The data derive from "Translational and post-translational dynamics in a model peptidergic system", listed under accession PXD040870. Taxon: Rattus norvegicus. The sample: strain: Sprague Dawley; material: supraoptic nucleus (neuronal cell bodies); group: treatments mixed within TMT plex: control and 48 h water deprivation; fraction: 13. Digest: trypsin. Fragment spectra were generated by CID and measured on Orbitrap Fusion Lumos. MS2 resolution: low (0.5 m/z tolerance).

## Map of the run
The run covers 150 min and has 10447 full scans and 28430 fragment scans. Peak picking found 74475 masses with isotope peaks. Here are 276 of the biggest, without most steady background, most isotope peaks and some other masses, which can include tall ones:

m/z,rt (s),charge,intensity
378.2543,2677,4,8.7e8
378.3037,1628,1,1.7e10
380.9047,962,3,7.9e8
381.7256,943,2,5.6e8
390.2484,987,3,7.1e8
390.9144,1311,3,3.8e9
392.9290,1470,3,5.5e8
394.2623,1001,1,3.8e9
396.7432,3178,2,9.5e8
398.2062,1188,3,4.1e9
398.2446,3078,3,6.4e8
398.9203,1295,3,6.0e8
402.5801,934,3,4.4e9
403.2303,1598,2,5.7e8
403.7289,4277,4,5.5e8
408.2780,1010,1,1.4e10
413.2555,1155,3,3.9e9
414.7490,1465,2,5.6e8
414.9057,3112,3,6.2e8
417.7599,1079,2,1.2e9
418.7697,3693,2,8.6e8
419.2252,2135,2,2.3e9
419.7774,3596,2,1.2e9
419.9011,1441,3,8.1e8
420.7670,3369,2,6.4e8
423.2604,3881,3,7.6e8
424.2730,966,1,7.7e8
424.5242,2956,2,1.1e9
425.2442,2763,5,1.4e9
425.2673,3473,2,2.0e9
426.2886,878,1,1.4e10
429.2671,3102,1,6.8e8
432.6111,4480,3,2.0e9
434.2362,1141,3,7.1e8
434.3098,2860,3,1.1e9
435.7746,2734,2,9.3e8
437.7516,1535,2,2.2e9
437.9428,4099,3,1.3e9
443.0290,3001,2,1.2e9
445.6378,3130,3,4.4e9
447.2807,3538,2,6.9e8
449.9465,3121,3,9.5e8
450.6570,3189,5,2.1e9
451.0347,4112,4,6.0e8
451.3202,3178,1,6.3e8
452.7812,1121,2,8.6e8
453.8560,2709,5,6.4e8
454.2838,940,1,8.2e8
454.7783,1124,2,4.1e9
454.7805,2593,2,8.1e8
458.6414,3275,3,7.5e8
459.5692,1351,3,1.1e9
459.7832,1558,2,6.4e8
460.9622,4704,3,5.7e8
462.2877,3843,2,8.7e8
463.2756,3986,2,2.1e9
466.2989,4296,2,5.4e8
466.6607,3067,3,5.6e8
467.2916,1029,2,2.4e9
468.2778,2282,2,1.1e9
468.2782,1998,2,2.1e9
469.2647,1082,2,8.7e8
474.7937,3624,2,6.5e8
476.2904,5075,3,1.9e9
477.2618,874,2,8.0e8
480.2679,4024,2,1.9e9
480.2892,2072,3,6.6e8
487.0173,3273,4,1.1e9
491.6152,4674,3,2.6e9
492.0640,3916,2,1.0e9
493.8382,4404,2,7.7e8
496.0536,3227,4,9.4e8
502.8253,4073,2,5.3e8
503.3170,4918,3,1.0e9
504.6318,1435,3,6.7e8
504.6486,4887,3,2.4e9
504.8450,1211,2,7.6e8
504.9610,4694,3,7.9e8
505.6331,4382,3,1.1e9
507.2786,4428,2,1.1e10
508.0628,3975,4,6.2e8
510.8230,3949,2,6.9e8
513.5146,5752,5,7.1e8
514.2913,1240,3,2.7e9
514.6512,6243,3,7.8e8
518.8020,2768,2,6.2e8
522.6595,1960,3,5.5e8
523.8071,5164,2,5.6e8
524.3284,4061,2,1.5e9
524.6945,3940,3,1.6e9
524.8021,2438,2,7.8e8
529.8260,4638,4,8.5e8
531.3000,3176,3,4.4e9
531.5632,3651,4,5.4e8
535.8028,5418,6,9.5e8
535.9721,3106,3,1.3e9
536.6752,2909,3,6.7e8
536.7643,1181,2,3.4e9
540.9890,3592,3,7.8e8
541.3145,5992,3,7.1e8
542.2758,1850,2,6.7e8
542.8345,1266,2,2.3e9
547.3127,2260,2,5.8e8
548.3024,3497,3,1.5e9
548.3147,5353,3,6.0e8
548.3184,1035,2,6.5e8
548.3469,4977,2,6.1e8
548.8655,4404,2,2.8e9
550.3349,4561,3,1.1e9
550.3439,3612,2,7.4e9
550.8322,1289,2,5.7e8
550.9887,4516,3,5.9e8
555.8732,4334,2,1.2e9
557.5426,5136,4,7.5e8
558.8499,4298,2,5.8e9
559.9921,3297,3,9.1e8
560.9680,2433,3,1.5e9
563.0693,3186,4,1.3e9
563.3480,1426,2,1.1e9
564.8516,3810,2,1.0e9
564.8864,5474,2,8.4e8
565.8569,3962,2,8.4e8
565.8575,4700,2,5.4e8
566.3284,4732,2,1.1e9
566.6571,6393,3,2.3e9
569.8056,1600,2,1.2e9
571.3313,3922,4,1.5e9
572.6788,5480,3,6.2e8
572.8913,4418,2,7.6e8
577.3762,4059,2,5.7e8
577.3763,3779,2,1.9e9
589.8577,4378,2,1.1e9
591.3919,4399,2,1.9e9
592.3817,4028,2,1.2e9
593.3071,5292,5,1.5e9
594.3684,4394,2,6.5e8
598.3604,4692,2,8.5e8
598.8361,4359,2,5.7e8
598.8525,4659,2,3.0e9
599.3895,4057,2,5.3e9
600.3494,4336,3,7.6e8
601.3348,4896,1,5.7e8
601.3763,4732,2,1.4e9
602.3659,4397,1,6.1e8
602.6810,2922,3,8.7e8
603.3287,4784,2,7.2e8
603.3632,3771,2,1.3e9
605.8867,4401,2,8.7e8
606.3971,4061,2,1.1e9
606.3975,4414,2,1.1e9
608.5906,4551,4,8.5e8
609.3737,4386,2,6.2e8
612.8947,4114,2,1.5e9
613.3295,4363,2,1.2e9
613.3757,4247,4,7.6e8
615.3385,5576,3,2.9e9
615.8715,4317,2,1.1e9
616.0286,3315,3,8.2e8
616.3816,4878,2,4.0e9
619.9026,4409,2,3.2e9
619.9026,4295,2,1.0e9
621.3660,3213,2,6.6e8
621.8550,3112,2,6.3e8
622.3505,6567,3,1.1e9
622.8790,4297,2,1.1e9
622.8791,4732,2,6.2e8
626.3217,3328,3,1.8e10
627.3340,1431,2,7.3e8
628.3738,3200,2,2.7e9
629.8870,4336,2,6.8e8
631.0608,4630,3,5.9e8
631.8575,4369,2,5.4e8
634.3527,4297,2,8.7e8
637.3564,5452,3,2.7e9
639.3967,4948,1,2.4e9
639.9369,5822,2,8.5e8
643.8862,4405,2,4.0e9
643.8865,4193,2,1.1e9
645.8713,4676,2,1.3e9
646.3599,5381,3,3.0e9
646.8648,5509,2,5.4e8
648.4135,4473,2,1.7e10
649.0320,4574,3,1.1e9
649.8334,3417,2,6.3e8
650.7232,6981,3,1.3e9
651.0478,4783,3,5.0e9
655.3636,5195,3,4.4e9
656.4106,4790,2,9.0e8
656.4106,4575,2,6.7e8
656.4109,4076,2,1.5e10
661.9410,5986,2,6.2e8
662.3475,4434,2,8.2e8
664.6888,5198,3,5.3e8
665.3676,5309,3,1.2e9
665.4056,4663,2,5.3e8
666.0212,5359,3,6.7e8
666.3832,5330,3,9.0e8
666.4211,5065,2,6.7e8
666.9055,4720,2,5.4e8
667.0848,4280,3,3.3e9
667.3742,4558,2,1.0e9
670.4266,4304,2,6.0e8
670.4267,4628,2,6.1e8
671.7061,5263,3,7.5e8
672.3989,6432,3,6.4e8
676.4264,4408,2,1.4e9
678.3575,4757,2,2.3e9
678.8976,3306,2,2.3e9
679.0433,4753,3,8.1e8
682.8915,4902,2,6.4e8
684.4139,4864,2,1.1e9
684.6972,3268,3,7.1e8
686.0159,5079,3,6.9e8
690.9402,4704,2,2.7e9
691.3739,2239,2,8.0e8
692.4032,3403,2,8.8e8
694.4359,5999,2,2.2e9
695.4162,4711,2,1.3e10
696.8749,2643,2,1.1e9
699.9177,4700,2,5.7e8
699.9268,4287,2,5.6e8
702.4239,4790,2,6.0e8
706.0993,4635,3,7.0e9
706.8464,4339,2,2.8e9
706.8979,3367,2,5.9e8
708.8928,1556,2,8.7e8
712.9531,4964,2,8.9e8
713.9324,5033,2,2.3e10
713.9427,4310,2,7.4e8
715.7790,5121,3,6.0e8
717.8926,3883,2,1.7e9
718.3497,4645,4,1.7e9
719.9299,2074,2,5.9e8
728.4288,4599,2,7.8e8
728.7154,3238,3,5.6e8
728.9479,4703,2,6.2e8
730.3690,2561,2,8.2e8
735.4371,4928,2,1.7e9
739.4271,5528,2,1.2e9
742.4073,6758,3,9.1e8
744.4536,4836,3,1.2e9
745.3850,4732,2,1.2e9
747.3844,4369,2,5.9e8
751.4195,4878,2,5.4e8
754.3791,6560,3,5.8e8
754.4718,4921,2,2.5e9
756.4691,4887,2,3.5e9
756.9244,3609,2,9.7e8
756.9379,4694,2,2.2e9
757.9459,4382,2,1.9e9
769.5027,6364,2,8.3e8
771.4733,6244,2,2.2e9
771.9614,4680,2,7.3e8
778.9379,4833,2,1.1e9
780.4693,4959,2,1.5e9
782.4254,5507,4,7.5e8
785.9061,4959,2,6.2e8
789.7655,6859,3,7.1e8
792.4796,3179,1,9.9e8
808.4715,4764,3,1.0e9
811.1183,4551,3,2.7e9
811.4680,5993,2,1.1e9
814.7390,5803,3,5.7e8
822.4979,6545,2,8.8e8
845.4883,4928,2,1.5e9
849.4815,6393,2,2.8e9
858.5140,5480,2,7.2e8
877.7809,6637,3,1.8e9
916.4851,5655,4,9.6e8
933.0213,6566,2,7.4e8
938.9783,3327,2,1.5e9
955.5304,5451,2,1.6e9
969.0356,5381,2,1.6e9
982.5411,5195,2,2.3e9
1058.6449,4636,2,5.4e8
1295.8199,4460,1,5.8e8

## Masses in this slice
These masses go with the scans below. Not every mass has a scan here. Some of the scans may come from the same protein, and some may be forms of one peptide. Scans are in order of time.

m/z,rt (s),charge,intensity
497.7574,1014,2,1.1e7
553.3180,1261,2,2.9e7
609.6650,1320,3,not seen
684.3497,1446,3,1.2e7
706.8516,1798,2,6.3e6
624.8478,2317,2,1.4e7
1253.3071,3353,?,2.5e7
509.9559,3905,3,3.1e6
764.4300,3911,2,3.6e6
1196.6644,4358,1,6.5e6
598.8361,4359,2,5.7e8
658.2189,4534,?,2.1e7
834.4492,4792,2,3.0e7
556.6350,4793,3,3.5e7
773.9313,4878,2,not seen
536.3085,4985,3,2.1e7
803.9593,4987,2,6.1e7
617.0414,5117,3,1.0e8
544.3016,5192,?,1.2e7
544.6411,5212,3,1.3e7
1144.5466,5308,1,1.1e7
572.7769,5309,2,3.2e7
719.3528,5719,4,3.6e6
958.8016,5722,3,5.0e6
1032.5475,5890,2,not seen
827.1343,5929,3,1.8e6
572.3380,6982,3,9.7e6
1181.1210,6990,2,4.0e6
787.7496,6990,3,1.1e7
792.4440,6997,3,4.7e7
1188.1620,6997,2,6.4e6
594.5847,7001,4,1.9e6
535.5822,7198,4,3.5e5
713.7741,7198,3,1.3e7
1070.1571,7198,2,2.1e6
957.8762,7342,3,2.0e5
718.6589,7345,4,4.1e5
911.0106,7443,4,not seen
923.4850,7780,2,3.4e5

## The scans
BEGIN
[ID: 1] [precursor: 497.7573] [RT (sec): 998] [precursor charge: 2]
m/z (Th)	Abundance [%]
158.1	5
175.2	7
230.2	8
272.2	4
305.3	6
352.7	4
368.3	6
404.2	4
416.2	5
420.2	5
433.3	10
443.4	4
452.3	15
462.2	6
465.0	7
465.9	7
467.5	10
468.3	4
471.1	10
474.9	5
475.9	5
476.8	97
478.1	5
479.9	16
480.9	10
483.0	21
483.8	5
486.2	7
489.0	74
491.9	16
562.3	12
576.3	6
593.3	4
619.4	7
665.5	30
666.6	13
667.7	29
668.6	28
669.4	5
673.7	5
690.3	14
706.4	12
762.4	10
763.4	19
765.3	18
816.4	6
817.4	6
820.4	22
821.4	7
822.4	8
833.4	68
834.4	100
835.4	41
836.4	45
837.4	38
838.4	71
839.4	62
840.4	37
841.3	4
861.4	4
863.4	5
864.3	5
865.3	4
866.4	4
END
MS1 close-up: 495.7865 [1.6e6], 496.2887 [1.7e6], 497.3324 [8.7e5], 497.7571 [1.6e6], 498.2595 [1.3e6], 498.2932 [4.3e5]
Assignment: [+304.2071]-PC[+57.0215]GSGGR (confidence 90%)
Matched peaks:
ion	m/z
y1-NH3+	158.1
y1+	175.2
y3-NH3+	272.2
y5-NH3+	416.2
y5+	433.3
precursor-H2O++	489.0
b2+	562.3
y6-NH3+	576.3
y6+	593.3
b3+	619.4
b4+	706.4
b5+	763.4
b6+	820.4
b6+ isotope	821.4

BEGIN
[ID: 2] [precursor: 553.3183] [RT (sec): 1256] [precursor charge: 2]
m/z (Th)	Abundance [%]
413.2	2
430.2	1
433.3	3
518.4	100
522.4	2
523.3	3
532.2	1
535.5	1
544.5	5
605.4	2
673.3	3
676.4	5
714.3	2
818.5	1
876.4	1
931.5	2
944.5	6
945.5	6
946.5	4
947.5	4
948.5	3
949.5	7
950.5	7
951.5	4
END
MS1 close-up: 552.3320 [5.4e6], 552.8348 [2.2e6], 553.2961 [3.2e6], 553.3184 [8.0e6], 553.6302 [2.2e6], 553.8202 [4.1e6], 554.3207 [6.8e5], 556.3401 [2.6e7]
Assignment: [+304.2071]-SAAAAPGTR (confidence 90%)
Matched peaks:
ion	m/z
precursor-H2O++	544.5
b4+	605.4
b5+	676.4
b8+	931.5

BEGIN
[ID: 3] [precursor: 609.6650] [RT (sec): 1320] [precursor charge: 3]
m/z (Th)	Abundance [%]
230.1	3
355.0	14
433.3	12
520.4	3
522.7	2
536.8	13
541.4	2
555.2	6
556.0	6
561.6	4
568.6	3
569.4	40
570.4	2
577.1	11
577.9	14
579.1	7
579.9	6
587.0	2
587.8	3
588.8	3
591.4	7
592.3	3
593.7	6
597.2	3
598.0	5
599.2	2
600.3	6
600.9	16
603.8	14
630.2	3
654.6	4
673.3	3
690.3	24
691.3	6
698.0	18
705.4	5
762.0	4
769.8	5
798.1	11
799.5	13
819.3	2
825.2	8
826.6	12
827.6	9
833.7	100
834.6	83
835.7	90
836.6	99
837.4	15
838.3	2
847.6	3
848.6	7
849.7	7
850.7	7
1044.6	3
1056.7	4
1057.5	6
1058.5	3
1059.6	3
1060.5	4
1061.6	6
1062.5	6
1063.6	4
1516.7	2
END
Assignment: [+304.2071]-QSGQK[+304.2071]PC[+57.0215]GSGGR (confidence 99%)
Matched peaks:
ion	m/z
y5+ or b1+	433.3
b2+	520.4
b5++	569.4
b3+	577.1
precursor-H2O+++	603.8
y10++	654.6
y7+	690.3
y7+ isotope	691.3
y11++ or b7++	698.0
b4+	705.4
b9++	769.8

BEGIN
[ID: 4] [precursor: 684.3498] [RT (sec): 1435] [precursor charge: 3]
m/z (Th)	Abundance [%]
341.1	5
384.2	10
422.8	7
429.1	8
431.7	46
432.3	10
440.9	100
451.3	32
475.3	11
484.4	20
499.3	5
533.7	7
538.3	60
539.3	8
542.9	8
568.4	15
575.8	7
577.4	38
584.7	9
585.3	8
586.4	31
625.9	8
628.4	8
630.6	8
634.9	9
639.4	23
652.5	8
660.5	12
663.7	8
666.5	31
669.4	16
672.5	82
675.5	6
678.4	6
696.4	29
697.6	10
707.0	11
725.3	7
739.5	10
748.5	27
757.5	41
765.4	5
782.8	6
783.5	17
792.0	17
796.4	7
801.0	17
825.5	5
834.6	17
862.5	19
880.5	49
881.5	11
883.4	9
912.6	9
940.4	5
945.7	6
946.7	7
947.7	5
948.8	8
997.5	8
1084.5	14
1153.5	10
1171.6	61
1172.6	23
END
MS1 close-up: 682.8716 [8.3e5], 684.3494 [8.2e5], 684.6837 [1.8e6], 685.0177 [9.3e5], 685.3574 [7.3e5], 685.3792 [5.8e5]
Assignment: VQRPEDASGGSSPSGTSK[+304.2071] (confidence 99%)
Matched peaks:
ion	m/z
b3+	384.2
y6++	440.9
y1+	451.3
y7++	484.4
b10++	499.3
b11-H2O++	533.7
y2+	538.3
y2+ isotope	539.3
b11++	542.9
b12-H2O++	577.4
y10++	584.7
b12++	586.4
b13-H2O++	625.9
y11++	628.4
b13++	634.9
y3+	639.4
y12++	663.7
b14-H2O++	669.4
y4+	696.4
y4+ isotope	697.6
b15++	707.0
b6+	725.3
b16-H2O++	748.5
b16++	757.5
y5-H2O+	765.4
y5+	783.5
b17-H2O++	792.0
b7+	796.4
b17++	801.0
y15-H2O++	825.5
y15++	834.6
y6-H2O+	862.5
y6+	880.5
y6+ isotope	881.5
b8+	883.4
y16++	912.6
b9+	940.4
b10+	997.5
b11+	1084.5
b12-H2O+	1153.5
b12+	1171.6
b12+ isotope	1172.6

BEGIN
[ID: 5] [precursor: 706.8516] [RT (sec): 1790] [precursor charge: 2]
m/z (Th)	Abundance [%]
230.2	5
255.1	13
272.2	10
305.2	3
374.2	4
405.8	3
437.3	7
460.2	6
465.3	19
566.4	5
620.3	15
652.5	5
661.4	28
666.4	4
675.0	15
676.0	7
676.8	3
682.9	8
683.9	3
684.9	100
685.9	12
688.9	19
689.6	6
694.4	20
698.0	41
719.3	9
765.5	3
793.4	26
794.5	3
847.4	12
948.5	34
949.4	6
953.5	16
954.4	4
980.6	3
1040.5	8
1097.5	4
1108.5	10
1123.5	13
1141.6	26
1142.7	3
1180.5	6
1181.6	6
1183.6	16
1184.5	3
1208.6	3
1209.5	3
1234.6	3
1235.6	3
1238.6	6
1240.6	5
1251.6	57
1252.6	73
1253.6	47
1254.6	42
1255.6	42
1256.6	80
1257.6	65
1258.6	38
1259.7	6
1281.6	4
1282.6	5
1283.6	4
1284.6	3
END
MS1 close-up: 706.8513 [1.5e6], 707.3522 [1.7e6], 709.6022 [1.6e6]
Assignment: [+304.2071]-C[+57.0215]TQVC[+57.0215]STPR (confidence 99%)
Matched peaks:
ion	m/z
y2-NH3+	255.1
y2+	272.2
a1+	437.3
y4+	460.2
b1+	465.3
b2+	566.4
y5+	620.3
a3+	666.4
b3+	694.4
precursor-H2O++	698.0
y6+	719.3
a4+	765.5
b4+	793.4
b4+ isotope	794.5
y7+	847.4
y8+	948.5
y8+ isotope	949.4
b5+	953.5
b5+ isotope	954.4
b6+	1040.5
b7-H2O+	1123.5
b7+	1141.6
b7+ isotope	1142.7
b8+	1238.6

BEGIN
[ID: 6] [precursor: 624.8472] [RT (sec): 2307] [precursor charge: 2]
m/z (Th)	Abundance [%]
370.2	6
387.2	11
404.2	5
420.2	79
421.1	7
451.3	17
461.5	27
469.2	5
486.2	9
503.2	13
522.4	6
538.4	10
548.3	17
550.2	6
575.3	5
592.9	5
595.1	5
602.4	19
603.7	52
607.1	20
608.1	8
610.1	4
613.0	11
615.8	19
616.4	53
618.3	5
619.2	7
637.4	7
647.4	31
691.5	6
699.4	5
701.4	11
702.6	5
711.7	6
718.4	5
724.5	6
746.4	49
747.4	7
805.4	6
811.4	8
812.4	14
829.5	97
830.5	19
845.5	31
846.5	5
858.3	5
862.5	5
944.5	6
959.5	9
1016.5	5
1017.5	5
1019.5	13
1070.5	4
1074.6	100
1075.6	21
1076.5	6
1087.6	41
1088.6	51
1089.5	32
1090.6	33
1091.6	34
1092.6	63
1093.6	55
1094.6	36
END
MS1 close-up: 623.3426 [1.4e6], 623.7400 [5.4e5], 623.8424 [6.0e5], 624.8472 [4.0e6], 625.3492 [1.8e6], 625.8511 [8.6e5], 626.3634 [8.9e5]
Assignment: [+304.2071]-DQVVVNDR (confidence 99%)
Matched peaks:
ion	m/z
y3-NH3+	387.2
y3+	404.2
b1+	420.2
b1+ isotope	421.1
y4-NH3+	486.2
y4+	503.2
b2+	548.3
y5+	602.4
precursor-H2O++	615.8
b3+	647.4
y6+	701.4
y6+ isotope	702.6
a4+	718.4
b4+	746.4
b4+ isotope	747.4
y7-H2O+	811.4
y7-NH3+	812.4
y7+	829.5
y7+ isotope	830.5
b5+	845.5
b5+ isotope	846.5
b6+	959.5
b7+	1074.6
b7+ isotope	1075.6

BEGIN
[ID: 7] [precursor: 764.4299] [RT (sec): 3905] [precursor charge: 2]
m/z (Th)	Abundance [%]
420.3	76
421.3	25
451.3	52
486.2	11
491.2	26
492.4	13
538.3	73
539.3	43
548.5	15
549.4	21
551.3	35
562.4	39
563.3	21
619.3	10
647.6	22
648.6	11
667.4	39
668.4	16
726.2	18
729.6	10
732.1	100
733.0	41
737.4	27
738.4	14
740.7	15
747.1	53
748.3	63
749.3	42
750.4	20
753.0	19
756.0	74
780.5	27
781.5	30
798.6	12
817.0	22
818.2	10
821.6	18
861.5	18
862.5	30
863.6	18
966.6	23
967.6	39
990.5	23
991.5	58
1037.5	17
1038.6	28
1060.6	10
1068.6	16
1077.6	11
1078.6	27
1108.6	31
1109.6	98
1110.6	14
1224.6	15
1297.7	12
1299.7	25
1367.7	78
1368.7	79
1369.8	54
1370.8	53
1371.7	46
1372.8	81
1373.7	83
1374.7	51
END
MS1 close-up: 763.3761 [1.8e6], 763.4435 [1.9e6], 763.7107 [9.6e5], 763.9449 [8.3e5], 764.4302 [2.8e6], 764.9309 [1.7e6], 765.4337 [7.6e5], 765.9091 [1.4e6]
Assignment: [+304.2071]-DAAGELESK[+304.2071] (confidence 99%)
Matched peaks:
ion	m/z
b1+	420.3
b1+ isotope	421.3
y1+	451.3
b2+	491.2
y2+	538.3
b3+	562.4
b4+	619.3
y3+	667.4
y3+ isotope	668.4
b5+	748.3
y4+	780.5
b6+	861.5
y6+	966.6
b7+	990.5
y7+	1037.5
b8+	1077.6
y8+	1108.6

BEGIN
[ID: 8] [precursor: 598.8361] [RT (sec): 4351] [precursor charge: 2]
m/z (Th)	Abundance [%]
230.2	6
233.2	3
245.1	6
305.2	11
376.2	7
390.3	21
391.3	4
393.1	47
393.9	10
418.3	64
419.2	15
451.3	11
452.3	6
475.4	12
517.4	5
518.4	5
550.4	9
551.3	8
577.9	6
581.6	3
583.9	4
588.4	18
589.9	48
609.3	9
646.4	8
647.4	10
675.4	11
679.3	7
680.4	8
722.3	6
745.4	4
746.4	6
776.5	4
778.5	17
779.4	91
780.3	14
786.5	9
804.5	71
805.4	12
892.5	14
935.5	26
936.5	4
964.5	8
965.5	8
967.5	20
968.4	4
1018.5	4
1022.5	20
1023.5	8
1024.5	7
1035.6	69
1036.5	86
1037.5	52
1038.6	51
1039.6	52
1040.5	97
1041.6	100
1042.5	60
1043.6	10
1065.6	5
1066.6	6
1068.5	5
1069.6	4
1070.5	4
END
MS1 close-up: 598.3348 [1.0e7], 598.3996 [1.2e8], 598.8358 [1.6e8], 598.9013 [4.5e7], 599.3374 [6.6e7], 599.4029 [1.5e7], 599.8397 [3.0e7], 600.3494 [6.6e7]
Assignment: [+304.2071]-LGLSEMSR (confidence 99%)
Matched peaks:
ion	m/z
y2-NH3+	245.1
y5++	305.2
y3-NH3+	376.2
a1+	390.3
y3+	393.1
y3+ isotope	393.9
b1+	418.3
b1+ isotope	419.2
b2+	475.4
b3+	588.4
precursor-H2O++	589.9
y5+	609.3
b4+	675.4
y6+	722.3
a5+	776.5
y7+	779.4
y7+ isotope	780.3
b5-H2O+	786.5
b5+	804.5
b5+ isotope	805.4
b6+	935.5
b6+ isotope	936.5
b7+	1022.5
b7+ isotope	1023.5

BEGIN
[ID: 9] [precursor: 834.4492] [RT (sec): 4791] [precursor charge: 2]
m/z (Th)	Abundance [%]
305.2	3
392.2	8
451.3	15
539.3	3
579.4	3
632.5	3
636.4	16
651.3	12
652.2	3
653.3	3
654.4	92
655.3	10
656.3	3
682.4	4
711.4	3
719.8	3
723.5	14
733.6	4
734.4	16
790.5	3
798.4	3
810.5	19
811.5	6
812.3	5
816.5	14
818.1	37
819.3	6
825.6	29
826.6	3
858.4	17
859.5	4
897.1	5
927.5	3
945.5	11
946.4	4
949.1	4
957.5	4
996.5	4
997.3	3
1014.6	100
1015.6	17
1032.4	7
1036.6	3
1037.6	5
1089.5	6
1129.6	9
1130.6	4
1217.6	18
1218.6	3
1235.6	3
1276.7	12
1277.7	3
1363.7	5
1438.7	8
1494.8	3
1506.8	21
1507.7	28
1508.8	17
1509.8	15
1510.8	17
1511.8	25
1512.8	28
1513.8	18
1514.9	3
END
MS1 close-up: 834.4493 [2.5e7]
Assignment: [+304.2071]-SFDGFSSGQK[+304.2071] (confidence 99%)
Matched peaks:
ion	m/z
b1+	392.2
y1+	451.3
b2+	539.3
y2+	579.4
y3+ or b3-H2O+	636.4
b3+	654.4
b3+ isotope	655.3
b4+	711.4
y4+	723.5
y5+	810.5
y5+ isotope	811.5
precursor-H2O++	825.6
b5+	858.4
b5+ isotope	859.5
b6-H2O+	927.5
b6+	945.5
b6+ isotope	946.4
y6+	957.5
y7-H2O+	996.5
y7-H2O+ isotope	997.3
y7+	1014.6
y7+ isotope	1015.6
b7+	1032.4
b8+	1089.5
y8+	1129.6
y8+ isotope	1130.6
b9+	1217.6
b9+ isotope	1218.6
y9+	1276.7
y9+ isotope	1277.7

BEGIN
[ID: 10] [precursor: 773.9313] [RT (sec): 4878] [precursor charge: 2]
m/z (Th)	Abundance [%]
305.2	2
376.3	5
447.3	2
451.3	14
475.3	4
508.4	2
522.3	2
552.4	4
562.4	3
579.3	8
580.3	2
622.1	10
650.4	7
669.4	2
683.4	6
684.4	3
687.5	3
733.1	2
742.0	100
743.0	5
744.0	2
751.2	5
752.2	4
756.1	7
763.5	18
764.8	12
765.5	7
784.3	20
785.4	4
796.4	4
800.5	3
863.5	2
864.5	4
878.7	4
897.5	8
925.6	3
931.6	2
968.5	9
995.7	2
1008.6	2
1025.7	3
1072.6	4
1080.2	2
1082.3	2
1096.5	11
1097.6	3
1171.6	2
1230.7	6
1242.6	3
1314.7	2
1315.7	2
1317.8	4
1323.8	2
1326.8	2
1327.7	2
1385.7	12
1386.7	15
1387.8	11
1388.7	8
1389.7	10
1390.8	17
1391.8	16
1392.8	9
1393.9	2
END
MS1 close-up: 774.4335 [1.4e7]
Assignment: [+304.2071]-GC[+57.0215]FDLAQK[+304.2071] (confidence 99%)
Matched peaks:
ion	m/z
y1+	451.3
y2-NH3+	562.4
y2+	579.3
y2+ isotope	580.3
y3+	650.4
b3+	669.4
y4+	763.5
precursor-H2O++	764.8
b4+	784.3
b4+ isotope	785.4
y5+	878.7
b5+	897.5
b6+	968.5
y6+	1025.7
b7+	1096.5
b7+ isotope	1097.6

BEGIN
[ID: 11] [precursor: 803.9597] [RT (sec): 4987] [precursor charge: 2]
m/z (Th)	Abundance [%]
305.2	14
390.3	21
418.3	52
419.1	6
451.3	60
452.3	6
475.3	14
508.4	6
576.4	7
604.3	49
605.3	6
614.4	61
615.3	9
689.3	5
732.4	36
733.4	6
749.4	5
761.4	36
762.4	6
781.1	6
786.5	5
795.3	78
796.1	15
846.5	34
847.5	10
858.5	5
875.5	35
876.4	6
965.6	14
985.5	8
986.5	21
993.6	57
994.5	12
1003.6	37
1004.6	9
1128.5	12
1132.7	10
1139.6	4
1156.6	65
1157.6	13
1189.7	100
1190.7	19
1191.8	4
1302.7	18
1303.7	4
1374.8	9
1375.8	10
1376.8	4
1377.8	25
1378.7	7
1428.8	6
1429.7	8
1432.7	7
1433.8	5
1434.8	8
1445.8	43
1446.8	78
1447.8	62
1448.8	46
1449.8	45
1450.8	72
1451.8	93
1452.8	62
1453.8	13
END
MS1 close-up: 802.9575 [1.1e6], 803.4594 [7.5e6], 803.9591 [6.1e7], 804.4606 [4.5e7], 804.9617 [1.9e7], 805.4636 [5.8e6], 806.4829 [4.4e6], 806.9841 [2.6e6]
Assignment: [+304.2071]-LGEQNFYK[+304.2071] (confidence 99%)
Matched peaks:
ion	m/z
a1+	390.3
b1+	418.3
b1+ isotope	419.1
y1+	451.3
y1+ isotope	452.3
b2+	475.3
a3+	576.4
b3+	604.3
b3+ isotope	605.3
y2+	614.4
y2+ isotope	615.3
b4+	732.4
b4+ isotope	733.4
y3+	761.4
y3+ isotope	762.4
precursor-H2O++	795.3
b5+	846.5
b5+ isotope	847.5
y4-NH3+	858.5
y4+	875.5
y4+ isotope	876.4
a6+	965.6
y5-H2O+	985.5
y5-NH3+	986.5
b6+	993.6
b6+ isotope	994.5
y5+	1003.6
y5+ isotope	1004.6
y6+	1132.7
b7-NH3+	1139.6
b7+	1156.6
b7+ isotope	1157.6
y7+	1189.7
y7+ isotope	1190.7

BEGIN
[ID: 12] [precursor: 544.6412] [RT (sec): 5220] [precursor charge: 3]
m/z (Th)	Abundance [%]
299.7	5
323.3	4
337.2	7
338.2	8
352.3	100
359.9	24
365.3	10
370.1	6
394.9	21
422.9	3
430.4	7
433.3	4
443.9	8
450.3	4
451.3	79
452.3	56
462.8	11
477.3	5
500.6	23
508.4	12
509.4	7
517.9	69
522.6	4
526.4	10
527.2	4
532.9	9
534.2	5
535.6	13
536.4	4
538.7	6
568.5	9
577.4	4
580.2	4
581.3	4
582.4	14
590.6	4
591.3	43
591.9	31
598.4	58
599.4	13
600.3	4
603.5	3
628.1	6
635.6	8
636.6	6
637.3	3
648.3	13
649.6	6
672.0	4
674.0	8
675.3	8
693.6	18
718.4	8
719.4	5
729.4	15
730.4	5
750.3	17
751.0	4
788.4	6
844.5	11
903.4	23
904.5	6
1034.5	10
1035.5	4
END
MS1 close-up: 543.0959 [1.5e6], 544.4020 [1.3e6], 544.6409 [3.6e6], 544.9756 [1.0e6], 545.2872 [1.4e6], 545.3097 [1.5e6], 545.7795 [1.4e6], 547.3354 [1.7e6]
Assignment: [+304.2071]-QQNLDMFK[+304.2071] (confidence 99%)
Matched peaks:
ion	m/z
y2++	299.7
y3++	365.3
b4++	394.9
y4++	422.9
y1+	451.3
b6++	517.9
y6++	536.4
b7-H2O++	582.4
b7++	591.3
y2+	598.4
y2+ isotope	599.4
b3+	675.3
y3+	729.4
y3+ isotope	730.4
b4+	788.4
y4+	844.5
b5+	903.4
b5+ isotope	904.5
b6+	1034.5
b6+ isotope	1035.5

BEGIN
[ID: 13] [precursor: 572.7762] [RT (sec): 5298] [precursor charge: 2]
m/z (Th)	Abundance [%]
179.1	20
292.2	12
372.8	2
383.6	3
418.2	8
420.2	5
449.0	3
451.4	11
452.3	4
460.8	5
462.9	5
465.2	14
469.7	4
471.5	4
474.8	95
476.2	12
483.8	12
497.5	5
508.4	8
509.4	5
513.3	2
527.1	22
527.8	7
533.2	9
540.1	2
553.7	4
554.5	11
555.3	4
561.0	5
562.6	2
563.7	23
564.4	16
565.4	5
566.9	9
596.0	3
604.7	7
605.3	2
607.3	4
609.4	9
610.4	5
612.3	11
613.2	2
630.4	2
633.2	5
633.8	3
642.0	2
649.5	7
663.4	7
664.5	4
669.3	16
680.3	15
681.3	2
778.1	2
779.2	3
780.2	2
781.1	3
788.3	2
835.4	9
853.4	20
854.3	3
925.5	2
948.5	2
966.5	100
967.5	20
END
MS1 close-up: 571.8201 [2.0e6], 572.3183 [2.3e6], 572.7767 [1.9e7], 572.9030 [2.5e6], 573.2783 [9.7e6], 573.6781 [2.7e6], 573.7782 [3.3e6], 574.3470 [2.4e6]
Assignment: [+304.2071]-C[+57.0215]FGPSIC[+57.0215] (confidence 98%)
Matched peaks:
ion	m/z
y1+	179.1
y2+	292.2
b1+	465.2
y4+	476.2
y5+	533.2
precursor-H2O++	563.7
b2+	612.3
b2+ isotope	613.2
b3+	669.3
y6+	680.3
y6+ isotope	681.3
b5-H2O+	835.4
b5+	853.4
b5+ isotope	854.3
b6-H2O+	948.5
b6+	966.5
b6+ isotope	967.5

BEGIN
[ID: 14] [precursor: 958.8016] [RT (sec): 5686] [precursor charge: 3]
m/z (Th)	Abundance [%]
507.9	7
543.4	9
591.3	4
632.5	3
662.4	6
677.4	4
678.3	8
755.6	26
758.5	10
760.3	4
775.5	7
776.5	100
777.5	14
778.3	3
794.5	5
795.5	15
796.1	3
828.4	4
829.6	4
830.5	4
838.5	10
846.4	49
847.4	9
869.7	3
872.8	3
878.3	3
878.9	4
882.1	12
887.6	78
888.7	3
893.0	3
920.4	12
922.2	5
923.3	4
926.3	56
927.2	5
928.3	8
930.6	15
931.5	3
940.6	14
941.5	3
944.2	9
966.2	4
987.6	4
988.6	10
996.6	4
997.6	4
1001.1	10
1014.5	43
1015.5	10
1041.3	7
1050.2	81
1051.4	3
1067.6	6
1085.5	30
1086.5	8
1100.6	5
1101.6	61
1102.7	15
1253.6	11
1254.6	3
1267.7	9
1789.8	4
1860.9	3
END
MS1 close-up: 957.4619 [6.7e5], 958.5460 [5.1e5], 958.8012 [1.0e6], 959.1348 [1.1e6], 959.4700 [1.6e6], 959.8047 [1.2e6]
Assignment: [+304.2071]-AAETVPDLPS[+79.9663]PPTEAPAPASNTSNR (confidence 85%); or [+304.2071]-AAETVPDLPSPPT[+79.9663]EAPAPASNTSNR (confidence 5%)
Matched peaks (first sequence):
ion	m/z
y10++	507.9
y11++	543.4
y5+	591.3
b4+	677.4
y6+	678.3
y15++	755.6
b5-H2O+	758.5
b5+	776.5
b5+ isotope	777.5
y8-H2O+	828.4
y17-H3PO4++	838.5
y8+	846.4
y8+ isotope	847.4
b15-H3PO4++	882.1
y17++	887.6
precursor-H3PO4+++	926.3
b16-H3PO4++	930.6
y18++	944.2
b17-H3PO4++	966.2
b7+	988.6
y10-H2O+	996.6
y20-H3PO4++	1001.1
y10+	1014.5
y10+ isotope	1015.5
y20++ or b19-H3PO4++	1050.2
y11-H2O+	1067.6
y11+	1085.5
y11+ isotope	1086.5
b8+	1101.6
b8+ isotope	1102.7
b10-H3PO4+	1267.7
b14+	1789.8
b15+	1860.9

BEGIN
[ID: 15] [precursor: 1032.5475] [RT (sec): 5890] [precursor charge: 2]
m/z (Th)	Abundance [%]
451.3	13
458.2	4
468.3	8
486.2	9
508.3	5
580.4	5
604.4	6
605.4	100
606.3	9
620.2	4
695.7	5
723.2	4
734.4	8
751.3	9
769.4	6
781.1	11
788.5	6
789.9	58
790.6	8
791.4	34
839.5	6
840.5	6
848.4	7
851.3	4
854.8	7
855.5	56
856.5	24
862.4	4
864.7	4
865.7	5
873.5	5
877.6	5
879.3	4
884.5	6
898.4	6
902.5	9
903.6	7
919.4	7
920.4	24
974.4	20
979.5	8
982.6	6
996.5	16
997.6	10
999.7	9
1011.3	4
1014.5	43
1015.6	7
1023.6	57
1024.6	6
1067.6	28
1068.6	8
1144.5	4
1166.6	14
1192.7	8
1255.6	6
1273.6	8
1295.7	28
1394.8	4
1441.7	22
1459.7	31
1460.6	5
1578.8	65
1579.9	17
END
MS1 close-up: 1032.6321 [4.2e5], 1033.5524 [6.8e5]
Assignment: VGDTIPSVEVFEGEPGK[+304.2071] (confidence 99%)
Matched peaks:
ion	m/z
y1+	451.3
a5+	458.2
b5-H2O+	468.3
b5+	486.2
y2+	508.3
y3+	605.4
y3+ isotope	606.3
y4+	734.4
b8-H2O+	751.3
b8+	769.4
y12-H2O++	781.1
y12++	789.9
y5+	791.4
b9+	898.4
y6-H2O+	902.5
y6+	920.4
b10-H2O+	979.5
b10+	997.6
precursor-H2O++	1023.6
y7+	1067.6
y7+ isotope	1068.6
b11+	1144.5
y8+	1166.6
b12-H2O+	1255.6
b12+	1273.6
y9+	1295.7
y10+	1394.8
b14-H2O+	1441.7
b14+	1459.7
b14+ isotope	1460.6
y12+	1578.8
y12+ isotope	1579.9

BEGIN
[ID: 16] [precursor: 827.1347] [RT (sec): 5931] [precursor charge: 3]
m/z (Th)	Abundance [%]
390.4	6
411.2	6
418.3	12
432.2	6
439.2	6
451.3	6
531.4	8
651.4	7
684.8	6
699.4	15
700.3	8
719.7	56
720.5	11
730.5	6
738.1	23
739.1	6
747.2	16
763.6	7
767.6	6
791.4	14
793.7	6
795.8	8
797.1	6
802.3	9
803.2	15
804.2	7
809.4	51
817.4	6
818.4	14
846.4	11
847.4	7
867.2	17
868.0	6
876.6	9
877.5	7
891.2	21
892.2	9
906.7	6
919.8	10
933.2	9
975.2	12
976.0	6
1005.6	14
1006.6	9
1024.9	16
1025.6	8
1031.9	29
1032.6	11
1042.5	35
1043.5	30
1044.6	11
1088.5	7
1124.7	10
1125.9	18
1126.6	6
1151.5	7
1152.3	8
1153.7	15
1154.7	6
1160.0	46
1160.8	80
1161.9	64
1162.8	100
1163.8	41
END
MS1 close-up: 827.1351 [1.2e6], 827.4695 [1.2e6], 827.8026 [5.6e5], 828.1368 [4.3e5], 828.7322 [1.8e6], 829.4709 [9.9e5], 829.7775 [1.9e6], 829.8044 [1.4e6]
Assignment: [+304.2071]-ILSEEEK[+304.2071]PVFGPLPC[+57.0215]R (confidence 99%)
Matched peaks:
ion	m/z
a1+	390.4
b1+	418.3
y3+	432.2
b2+	531.4
y6+	699.4
y6+ isotope	700.3
b7++	719.7
y10++	738.1
y11++	802.3
y7+	846.4
y7+ isotope	847.4
y12++	867.2
b5+	876.6
b5+ isotope	877.5
b10++	891.2
b11++	919.8
y14++	975.2
b6+	1005.6
b6+ isotope	1006.6
b13++	1024.9
y15++	1031.9
y9+	1042.5
y9+ isotope	1043.5

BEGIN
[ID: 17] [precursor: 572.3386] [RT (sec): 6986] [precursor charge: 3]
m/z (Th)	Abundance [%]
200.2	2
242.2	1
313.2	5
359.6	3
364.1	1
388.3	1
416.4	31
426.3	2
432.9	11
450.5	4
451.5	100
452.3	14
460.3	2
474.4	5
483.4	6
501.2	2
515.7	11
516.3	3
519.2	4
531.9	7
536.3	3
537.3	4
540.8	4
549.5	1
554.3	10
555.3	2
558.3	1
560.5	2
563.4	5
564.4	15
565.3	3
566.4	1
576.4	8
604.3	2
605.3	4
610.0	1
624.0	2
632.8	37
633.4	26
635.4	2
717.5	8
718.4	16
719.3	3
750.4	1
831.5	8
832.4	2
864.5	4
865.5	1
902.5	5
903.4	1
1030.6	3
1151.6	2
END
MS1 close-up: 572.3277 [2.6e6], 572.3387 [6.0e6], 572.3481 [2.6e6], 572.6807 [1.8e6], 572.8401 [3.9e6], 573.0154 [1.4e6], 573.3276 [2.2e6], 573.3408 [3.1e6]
Assignment: [+304.2071]-LFWVDADLK[+304.2071] (confidence 95%)
Matched peaks:
ion	m/z
y1+	451.5
a2+	537.3
y2+	564.4
b8-H2O++	624.0
b8++	632.8
b7+	1151.6

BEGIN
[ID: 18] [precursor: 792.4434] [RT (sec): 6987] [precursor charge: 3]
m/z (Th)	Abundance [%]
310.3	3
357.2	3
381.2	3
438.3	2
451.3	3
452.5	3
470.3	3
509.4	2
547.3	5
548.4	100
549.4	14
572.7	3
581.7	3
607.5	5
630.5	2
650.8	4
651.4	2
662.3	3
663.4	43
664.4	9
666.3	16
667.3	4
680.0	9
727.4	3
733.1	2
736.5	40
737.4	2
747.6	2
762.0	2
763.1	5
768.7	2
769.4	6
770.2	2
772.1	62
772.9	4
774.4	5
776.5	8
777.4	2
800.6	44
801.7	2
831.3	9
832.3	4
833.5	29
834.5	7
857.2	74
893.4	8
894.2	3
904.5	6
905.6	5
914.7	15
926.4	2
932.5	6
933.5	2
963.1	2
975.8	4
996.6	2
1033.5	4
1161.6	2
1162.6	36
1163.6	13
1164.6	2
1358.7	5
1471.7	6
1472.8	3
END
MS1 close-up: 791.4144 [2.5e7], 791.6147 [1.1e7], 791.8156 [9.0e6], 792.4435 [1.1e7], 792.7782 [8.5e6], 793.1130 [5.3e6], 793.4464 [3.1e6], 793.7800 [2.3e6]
Assignment: [+304.2071]-FGPYYTEPVIAGLDPK[+304.2071] (confidence 99%)
Matched peaks:
ion	m/z
y1+	451.3
y2+	548.4
y2+ isotope	549.4
y9++	607.5
y3+	663.4
y3+ isotope	664.4
b9++	680.0
b10-H2O++	727.4
b10++	736.5
b11-H2O++	763.1
b4+	769.4
b11++	772.1
y4+	776.5
y4+ isotope	777.4
b12++	800.6
y5+	833.5
y5+ isotope	834.5
b13++	857.2
y6+	904.5
b14++	914.7
b5+	932.5
b5+ isotope	933.5
b6+	1033.5
b7+	1162.6
b7+ isotope	1163.6
b9+	1358.7
b10+	1471.7
b10+ isotope	1472.8

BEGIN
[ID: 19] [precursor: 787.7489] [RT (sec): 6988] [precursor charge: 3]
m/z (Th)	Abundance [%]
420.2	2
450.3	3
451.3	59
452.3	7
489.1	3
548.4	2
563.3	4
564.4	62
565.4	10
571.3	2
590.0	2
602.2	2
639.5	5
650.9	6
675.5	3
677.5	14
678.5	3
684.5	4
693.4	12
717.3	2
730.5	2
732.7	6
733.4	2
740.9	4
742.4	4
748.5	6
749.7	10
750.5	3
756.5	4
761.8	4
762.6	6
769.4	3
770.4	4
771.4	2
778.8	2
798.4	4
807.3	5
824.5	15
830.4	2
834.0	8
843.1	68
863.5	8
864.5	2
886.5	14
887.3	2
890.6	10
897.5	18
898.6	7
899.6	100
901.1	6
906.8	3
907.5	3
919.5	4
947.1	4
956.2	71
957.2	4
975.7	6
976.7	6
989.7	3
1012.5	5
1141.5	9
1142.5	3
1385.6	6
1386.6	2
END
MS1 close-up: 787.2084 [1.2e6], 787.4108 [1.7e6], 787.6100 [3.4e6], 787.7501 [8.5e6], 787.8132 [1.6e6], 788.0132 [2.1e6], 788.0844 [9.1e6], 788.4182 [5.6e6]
Assignment: [+304.2071]-DGSGYIDEN[+0.9840]ELDALLK[+304.2071] (confidence 95%)
Matched peaks:
ion	m/z
b1+	420.2
y1+	451.3
y1+ isotope	452.3
y2+	564.4
y2+ isotope	565.4
b8++	571.3
y9++	675.5
y3+	677.5
y3+ isotope	678.5
b10++	693.4
y4-H2O+	730.5
b11-H2O++	740.9
y4+	748.5
b11++	749.7
b13-H2O++	834.0
b13++	843.1
y5+	863.5
y5+ isotope	864.5
b14-H2O++ or y13-H2O++	890.6
b6+	897.5
b6+ isotope	898.6
y13++ or b14++	899.6
b15++	956.2
y6+	976.7
b7+	1012.5
b8+	1141.5
b8+ isotope	1142.5
b10+	1385.6
b10+ isotope	1386.6

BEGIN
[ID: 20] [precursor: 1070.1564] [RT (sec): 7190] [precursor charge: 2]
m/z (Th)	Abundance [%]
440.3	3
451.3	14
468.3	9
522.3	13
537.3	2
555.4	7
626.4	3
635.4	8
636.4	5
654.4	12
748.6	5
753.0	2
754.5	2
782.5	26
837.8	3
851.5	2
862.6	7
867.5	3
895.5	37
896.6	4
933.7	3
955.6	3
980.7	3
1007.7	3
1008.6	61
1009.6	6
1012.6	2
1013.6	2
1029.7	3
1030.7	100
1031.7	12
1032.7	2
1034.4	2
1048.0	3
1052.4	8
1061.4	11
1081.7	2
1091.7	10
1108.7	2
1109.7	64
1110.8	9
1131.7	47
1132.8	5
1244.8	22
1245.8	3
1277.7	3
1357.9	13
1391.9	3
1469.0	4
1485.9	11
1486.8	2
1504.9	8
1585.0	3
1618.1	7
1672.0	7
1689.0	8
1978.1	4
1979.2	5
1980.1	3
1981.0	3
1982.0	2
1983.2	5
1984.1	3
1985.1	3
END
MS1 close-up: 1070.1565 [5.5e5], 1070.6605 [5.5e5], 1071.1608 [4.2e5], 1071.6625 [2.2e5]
Assignment: [+304.2071]-YSVQLLTPANLLAK[+304.2071] (confidence 99%)
Matched peaks:
ion	m/z
a1+	440.3
y1+	451.3
b1+	468.3
y2+	522.3
b2-H2O+	537.3
b2+	555.4
a3+	626.4
y3+	635.4
b3+	654.4
y4+	748.6
a4+	754.5
b4+	782.5
y5+	862.6
a5+	867.5
b5+	895.5
b5+ isotope	896.6
y6+	933.7
a6+	980.7
b6+	1008.6
b6+ isotope	1009.6
y7-NH3+	1013.6
y7+	1030.7
y7+ isotope	1031.7
precursor-H2O++	1061.4
a7+	1081.7
b7-H2O+	1091.7
b7+	1109.7
b7+ isotope	1110.8
y8+	1131.7
y8+ isotope	1132.8
y9+	1244.8
y9+ isotope	1245.8
b9+	1277.7
y10+	1357.9
b10+	1391.9
y11-NH3+	1469.0
y11+	1485.9
b11+	1504.9
y12+	1585.0
b12+	1618.1
b13+	1689.0

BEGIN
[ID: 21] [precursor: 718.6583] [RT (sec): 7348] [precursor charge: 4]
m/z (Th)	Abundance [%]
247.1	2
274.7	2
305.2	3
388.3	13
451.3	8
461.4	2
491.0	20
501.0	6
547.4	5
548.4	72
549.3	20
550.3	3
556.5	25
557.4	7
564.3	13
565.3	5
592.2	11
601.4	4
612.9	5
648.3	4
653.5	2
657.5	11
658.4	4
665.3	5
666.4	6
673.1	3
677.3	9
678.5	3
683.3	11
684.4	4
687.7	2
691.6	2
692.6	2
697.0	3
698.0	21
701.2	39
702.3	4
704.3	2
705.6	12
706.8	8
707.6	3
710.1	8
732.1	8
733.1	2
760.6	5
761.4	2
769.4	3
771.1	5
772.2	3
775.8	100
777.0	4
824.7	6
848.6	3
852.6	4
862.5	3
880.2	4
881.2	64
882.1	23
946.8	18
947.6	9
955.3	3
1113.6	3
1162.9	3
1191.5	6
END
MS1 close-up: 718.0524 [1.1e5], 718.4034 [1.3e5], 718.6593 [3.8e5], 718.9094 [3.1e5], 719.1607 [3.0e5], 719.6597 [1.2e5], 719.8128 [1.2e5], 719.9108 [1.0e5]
Assignment: [+304.2071]-PQGGQDILSMMGQLMK[+304.2071]PK[+304.2071] (confidence 99%)
Matched peaks:
ion	m/z
y1+	451.3
y3++	491.0
y2+	548.4
y2+ isotope	549.3
y4++	556.5
b9-H2O++	592.2
b10-H2O++	657.5
b10++	666.4
y6++	677.3
y7++	705.6
y10++	880.2
b14++	881.2
b15++	946.8
b8+	1113.6

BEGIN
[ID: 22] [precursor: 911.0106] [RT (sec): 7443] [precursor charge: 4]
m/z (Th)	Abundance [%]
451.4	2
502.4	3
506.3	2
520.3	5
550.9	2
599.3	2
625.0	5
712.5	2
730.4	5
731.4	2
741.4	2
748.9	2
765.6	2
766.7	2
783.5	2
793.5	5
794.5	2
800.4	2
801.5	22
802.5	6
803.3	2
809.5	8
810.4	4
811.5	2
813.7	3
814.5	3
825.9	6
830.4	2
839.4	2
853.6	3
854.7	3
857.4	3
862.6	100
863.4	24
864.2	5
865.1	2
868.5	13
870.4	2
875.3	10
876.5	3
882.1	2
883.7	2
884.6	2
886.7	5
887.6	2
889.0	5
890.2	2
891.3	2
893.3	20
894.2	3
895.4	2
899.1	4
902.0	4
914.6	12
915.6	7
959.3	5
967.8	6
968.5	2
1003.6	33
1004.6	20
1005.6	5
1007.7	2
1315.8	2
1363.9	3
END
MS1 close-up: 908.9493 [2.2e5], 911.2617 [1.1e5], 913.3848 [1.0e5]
Assignment: [+304.2071]-SQPLALPPPPPPPLPLPPPPSPPLADEQPEPR picked at isotope +1 (confidence 90%)
Matched peaks:
ion	m/z
b2-H2O+	502.4
b2+	520.3
y11++	625.0
b4-H2O+	712.5
b4+	730.4
b4+ isotope	731.4
y14++	765.6
b5-H2O+	783.5
b5+	801.5
b5+ isotope	802.5
y16++	862.6
y7+	870.4
b6+	914.6
b6+ isotope	915.6
y18++	967.8
y26++	1363.9

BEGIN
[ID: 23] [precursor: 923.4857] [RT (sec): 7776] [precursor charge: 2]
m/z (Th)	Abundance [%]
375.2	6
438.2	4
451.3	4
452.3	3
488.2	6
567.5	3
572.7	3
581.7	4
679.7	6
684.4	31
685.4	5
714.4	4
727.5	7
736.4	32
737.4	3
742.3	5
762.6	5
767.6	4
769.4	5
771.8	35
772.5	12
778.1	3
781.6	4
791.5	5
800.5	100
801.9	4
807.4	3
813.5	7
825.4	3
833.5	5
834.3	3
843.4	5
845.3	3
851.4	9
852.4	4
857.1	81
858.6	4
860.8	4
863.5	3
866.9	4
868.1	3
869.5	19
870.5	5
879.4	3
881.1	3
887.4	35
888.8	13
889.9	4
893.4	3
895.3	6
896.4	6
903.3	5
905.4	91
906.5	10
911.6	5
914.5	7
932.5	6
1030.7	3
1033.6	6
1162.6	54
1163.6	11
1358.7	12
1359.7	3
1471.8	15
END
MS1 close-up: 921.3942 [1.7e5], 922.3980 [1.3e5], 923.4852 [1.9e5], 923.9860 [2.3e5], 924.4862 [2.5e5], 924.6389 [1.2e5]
Compared with scan 18, the neutral mass is about 529.35 Da lighter. Recurring here: scan 18's b4+, b5+, b6+, b7+, b9+ and b10+. Shifted by that mass: scan 18's y6+ to 375.2 (y4+ here).
Assignment: [+304.2071]-FGPYYTEPVIAGLD (confidence 99%)
Matched peaks:
ion	m/z
y4+	375.2
b1+	452.3
y5+	488.2
y7+	684.4
y7+ isotope	685.4
b4+	769.4
y8+	813.5
b5+	932.5
b6+	1033.6
b7+	1162.6
b7+ isotope	1163.6
b9+	1358.7
b9+ isotope	1359.7
b10+	1471.8

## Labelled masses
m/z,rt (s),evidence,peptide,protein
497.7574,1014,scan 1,[+304.2071]-PC[+57.0215]GSGGR,Avp (or a close relative)
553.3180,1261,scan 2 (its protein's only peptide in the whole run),[+304.2071]-SAAAAPGTR,Hnrnpdl (rests on one peptide)
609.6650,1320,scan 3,[+304.2071]-QSGQK[+304.2071]PC[+57.0215]GSGGR,Avp (or a close relative)
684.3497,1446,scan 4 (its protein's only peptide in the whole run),VQRPEDASGGSSPSGTSK[+304.2071],Evl (rests on one peptide)
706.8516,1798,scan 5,[+304.2071]-C[+57.0215]TQVC[+57.0215]STPR,Ktn1
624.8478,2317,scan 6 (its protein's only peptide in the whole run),[+304.2071]-DQVVVNDR,Fuca1 (rests on one peptide)
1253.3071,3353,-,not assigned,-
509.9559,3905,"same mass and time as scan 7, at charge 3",[+304.2071]-DAAGELESK[+304.2071],Chka
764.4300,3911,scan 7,[+304.2071]-DAAGELESK[+304.2071],Chka
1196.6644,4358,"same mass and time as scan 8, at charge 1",[+304.2071]-LGLSEMSR,Calb2
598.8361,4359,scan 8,[+304.2071]-LGLSEMSR,Calb2
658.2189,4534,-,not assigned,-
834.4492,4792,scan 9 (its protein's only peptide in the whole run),[+304.2071]-SFDGFSSGQK[+304.2071],Hebp2 (rests on one peptide)
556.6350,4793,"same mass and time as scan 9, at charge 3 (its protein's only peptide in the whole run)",[+304.2071]-SFDGFSSGQK[+304.2071],Hebp2 (rests on one peptide)
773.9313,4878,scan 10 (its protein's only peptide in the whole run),[+304.2071]-GC[+57.0215]FDLAQK[+304.2071],Rgs3 (rests on one peptide)
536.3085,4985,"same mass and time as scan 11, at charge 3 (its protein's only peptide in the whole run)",[+304.2071]-LGEQNFYK[+304.2071],Col6a2 (rests on one peptide)
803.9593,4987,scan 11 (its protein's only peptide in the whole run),[+304.2071]-LGEQNFYK[+304.2071],Col6a2 (rests on one peptide)
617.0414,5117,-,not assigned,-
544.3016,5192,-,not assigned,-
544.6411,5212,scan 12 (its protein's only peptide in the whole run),[+304.2071]-QQNLDMFK[+304.2071],Clvs2 (rests on one peptide)
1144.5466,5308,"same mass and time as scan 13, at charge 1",[+304.2071]-C[+57.0215]FGPSIC[+57.0215],Avp (or a close relative)
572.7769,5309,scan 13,[+304.2071]-C[+57.0215]FGPSIC[+57.0215],Avp (or a close relative)
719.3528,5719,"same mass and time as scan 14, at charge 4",[+304.2071]-AAETVPDLPS[+79.9663]PPTEAPAPASNTSNR (site uncertain),Tom1l2
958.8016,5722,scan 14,[+304.2071]-AAETVPDLPS[+79.9663]PPTEAPAPASNTSNR (site uncertain),Tom1l2
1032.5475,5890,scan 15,VGDTIPSVEVFEGEPGK[+304.2071],Prdx5
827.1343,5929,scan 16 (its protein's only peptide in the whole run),[+304.2071]-ILSEEEK[+304.2071]PVFGPLPC[+57.0215]R,Ubr2 (rests on one peptide)
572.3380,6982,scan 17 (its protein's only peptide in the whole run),[+304.2071]-LFWVDADLK[+304.2071],Lrp5 (rests on one peptide)
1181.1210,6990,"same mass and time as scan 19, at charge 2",[+304.2071]-DGSGYIDEN[+0.9840]ELDALLK[+304.2071],Calb2
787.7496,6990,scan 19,[+304.2071]-DGSGYIDEN[+0.9840]ELDALLK[+304.2071],Calb2
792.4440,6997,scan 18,[+304.2071]-FGPYYTEPVIAGLDPK[+304.2071],Psmb3
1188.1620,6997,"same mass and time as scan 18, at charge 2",[+304.2071]-FGPYYTEPVIAGLDPK[+304.2071],Psmb3
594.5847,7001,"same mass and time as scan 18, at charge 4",[+304.2071]-FGPYYTEPVIAGLDPK[+304.2071],Psmb3
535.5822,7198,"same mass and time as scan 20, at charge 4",[+304.2071]-YSVQLLTPANLLAK[+304.2071],Ruvbl1
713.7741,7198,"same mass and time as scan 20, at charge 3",[+304.2071]-YSVQLLTPANLLAK[+304.2071],Ruvbl1
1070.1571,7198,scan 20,[+304.2071]-YSVQLLTPANLLAK[+304.2071],Ruvbl1
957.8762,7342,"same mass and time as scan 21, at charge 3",[+304.2071]-PQGGQDILSMMGQLMK[+304.2071]PK[+304.2071],Ruvbl1
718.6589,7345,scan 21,[+304.2071]-PQGGQDILSMMGQLMK[+304.2071]PK[+304.2071],Ruvbl1
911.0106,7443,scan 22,[+304.2071]-SQPLALPPPPPPPLPLPPPPSPPLADEQPEPR picked at isotope +1,Chka
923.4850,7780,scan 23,[+304.2071]-FGPYYTEPVIAGLD,Psmb3

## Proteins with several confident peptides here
- Scans 1, 3 and 13: 3 peptides of Vasopressin-neurophysin 2-copeptin (Avp, P01186). These scans cover residues 56-62 and 90-101 of its 168 residues. Each could also come from a close relative.
- Scans 7 and 22: 2 peptides of Choline kinase alpha (Chka, Q01134). These scans cover residues 37-45 and 51-82 of its 453 residues.
- Scans 8 and 19: 2 peptides of Calretinin (Calb2, P47728). These scans cover residues 171-178 and 210-225 of its 271 residues.
- Scans 18 and 23: 2 peptides of Proteasome subunit beta type-3 (Psmb3, P40112). These scans cover residues 100-115 of its 205 residues.
- Scans 20 and 21: 2 peptides of RuvB-like 1 (Ruvbl1, P60123). These scans cover residues 250-267 and 405-418 of its 456 residues.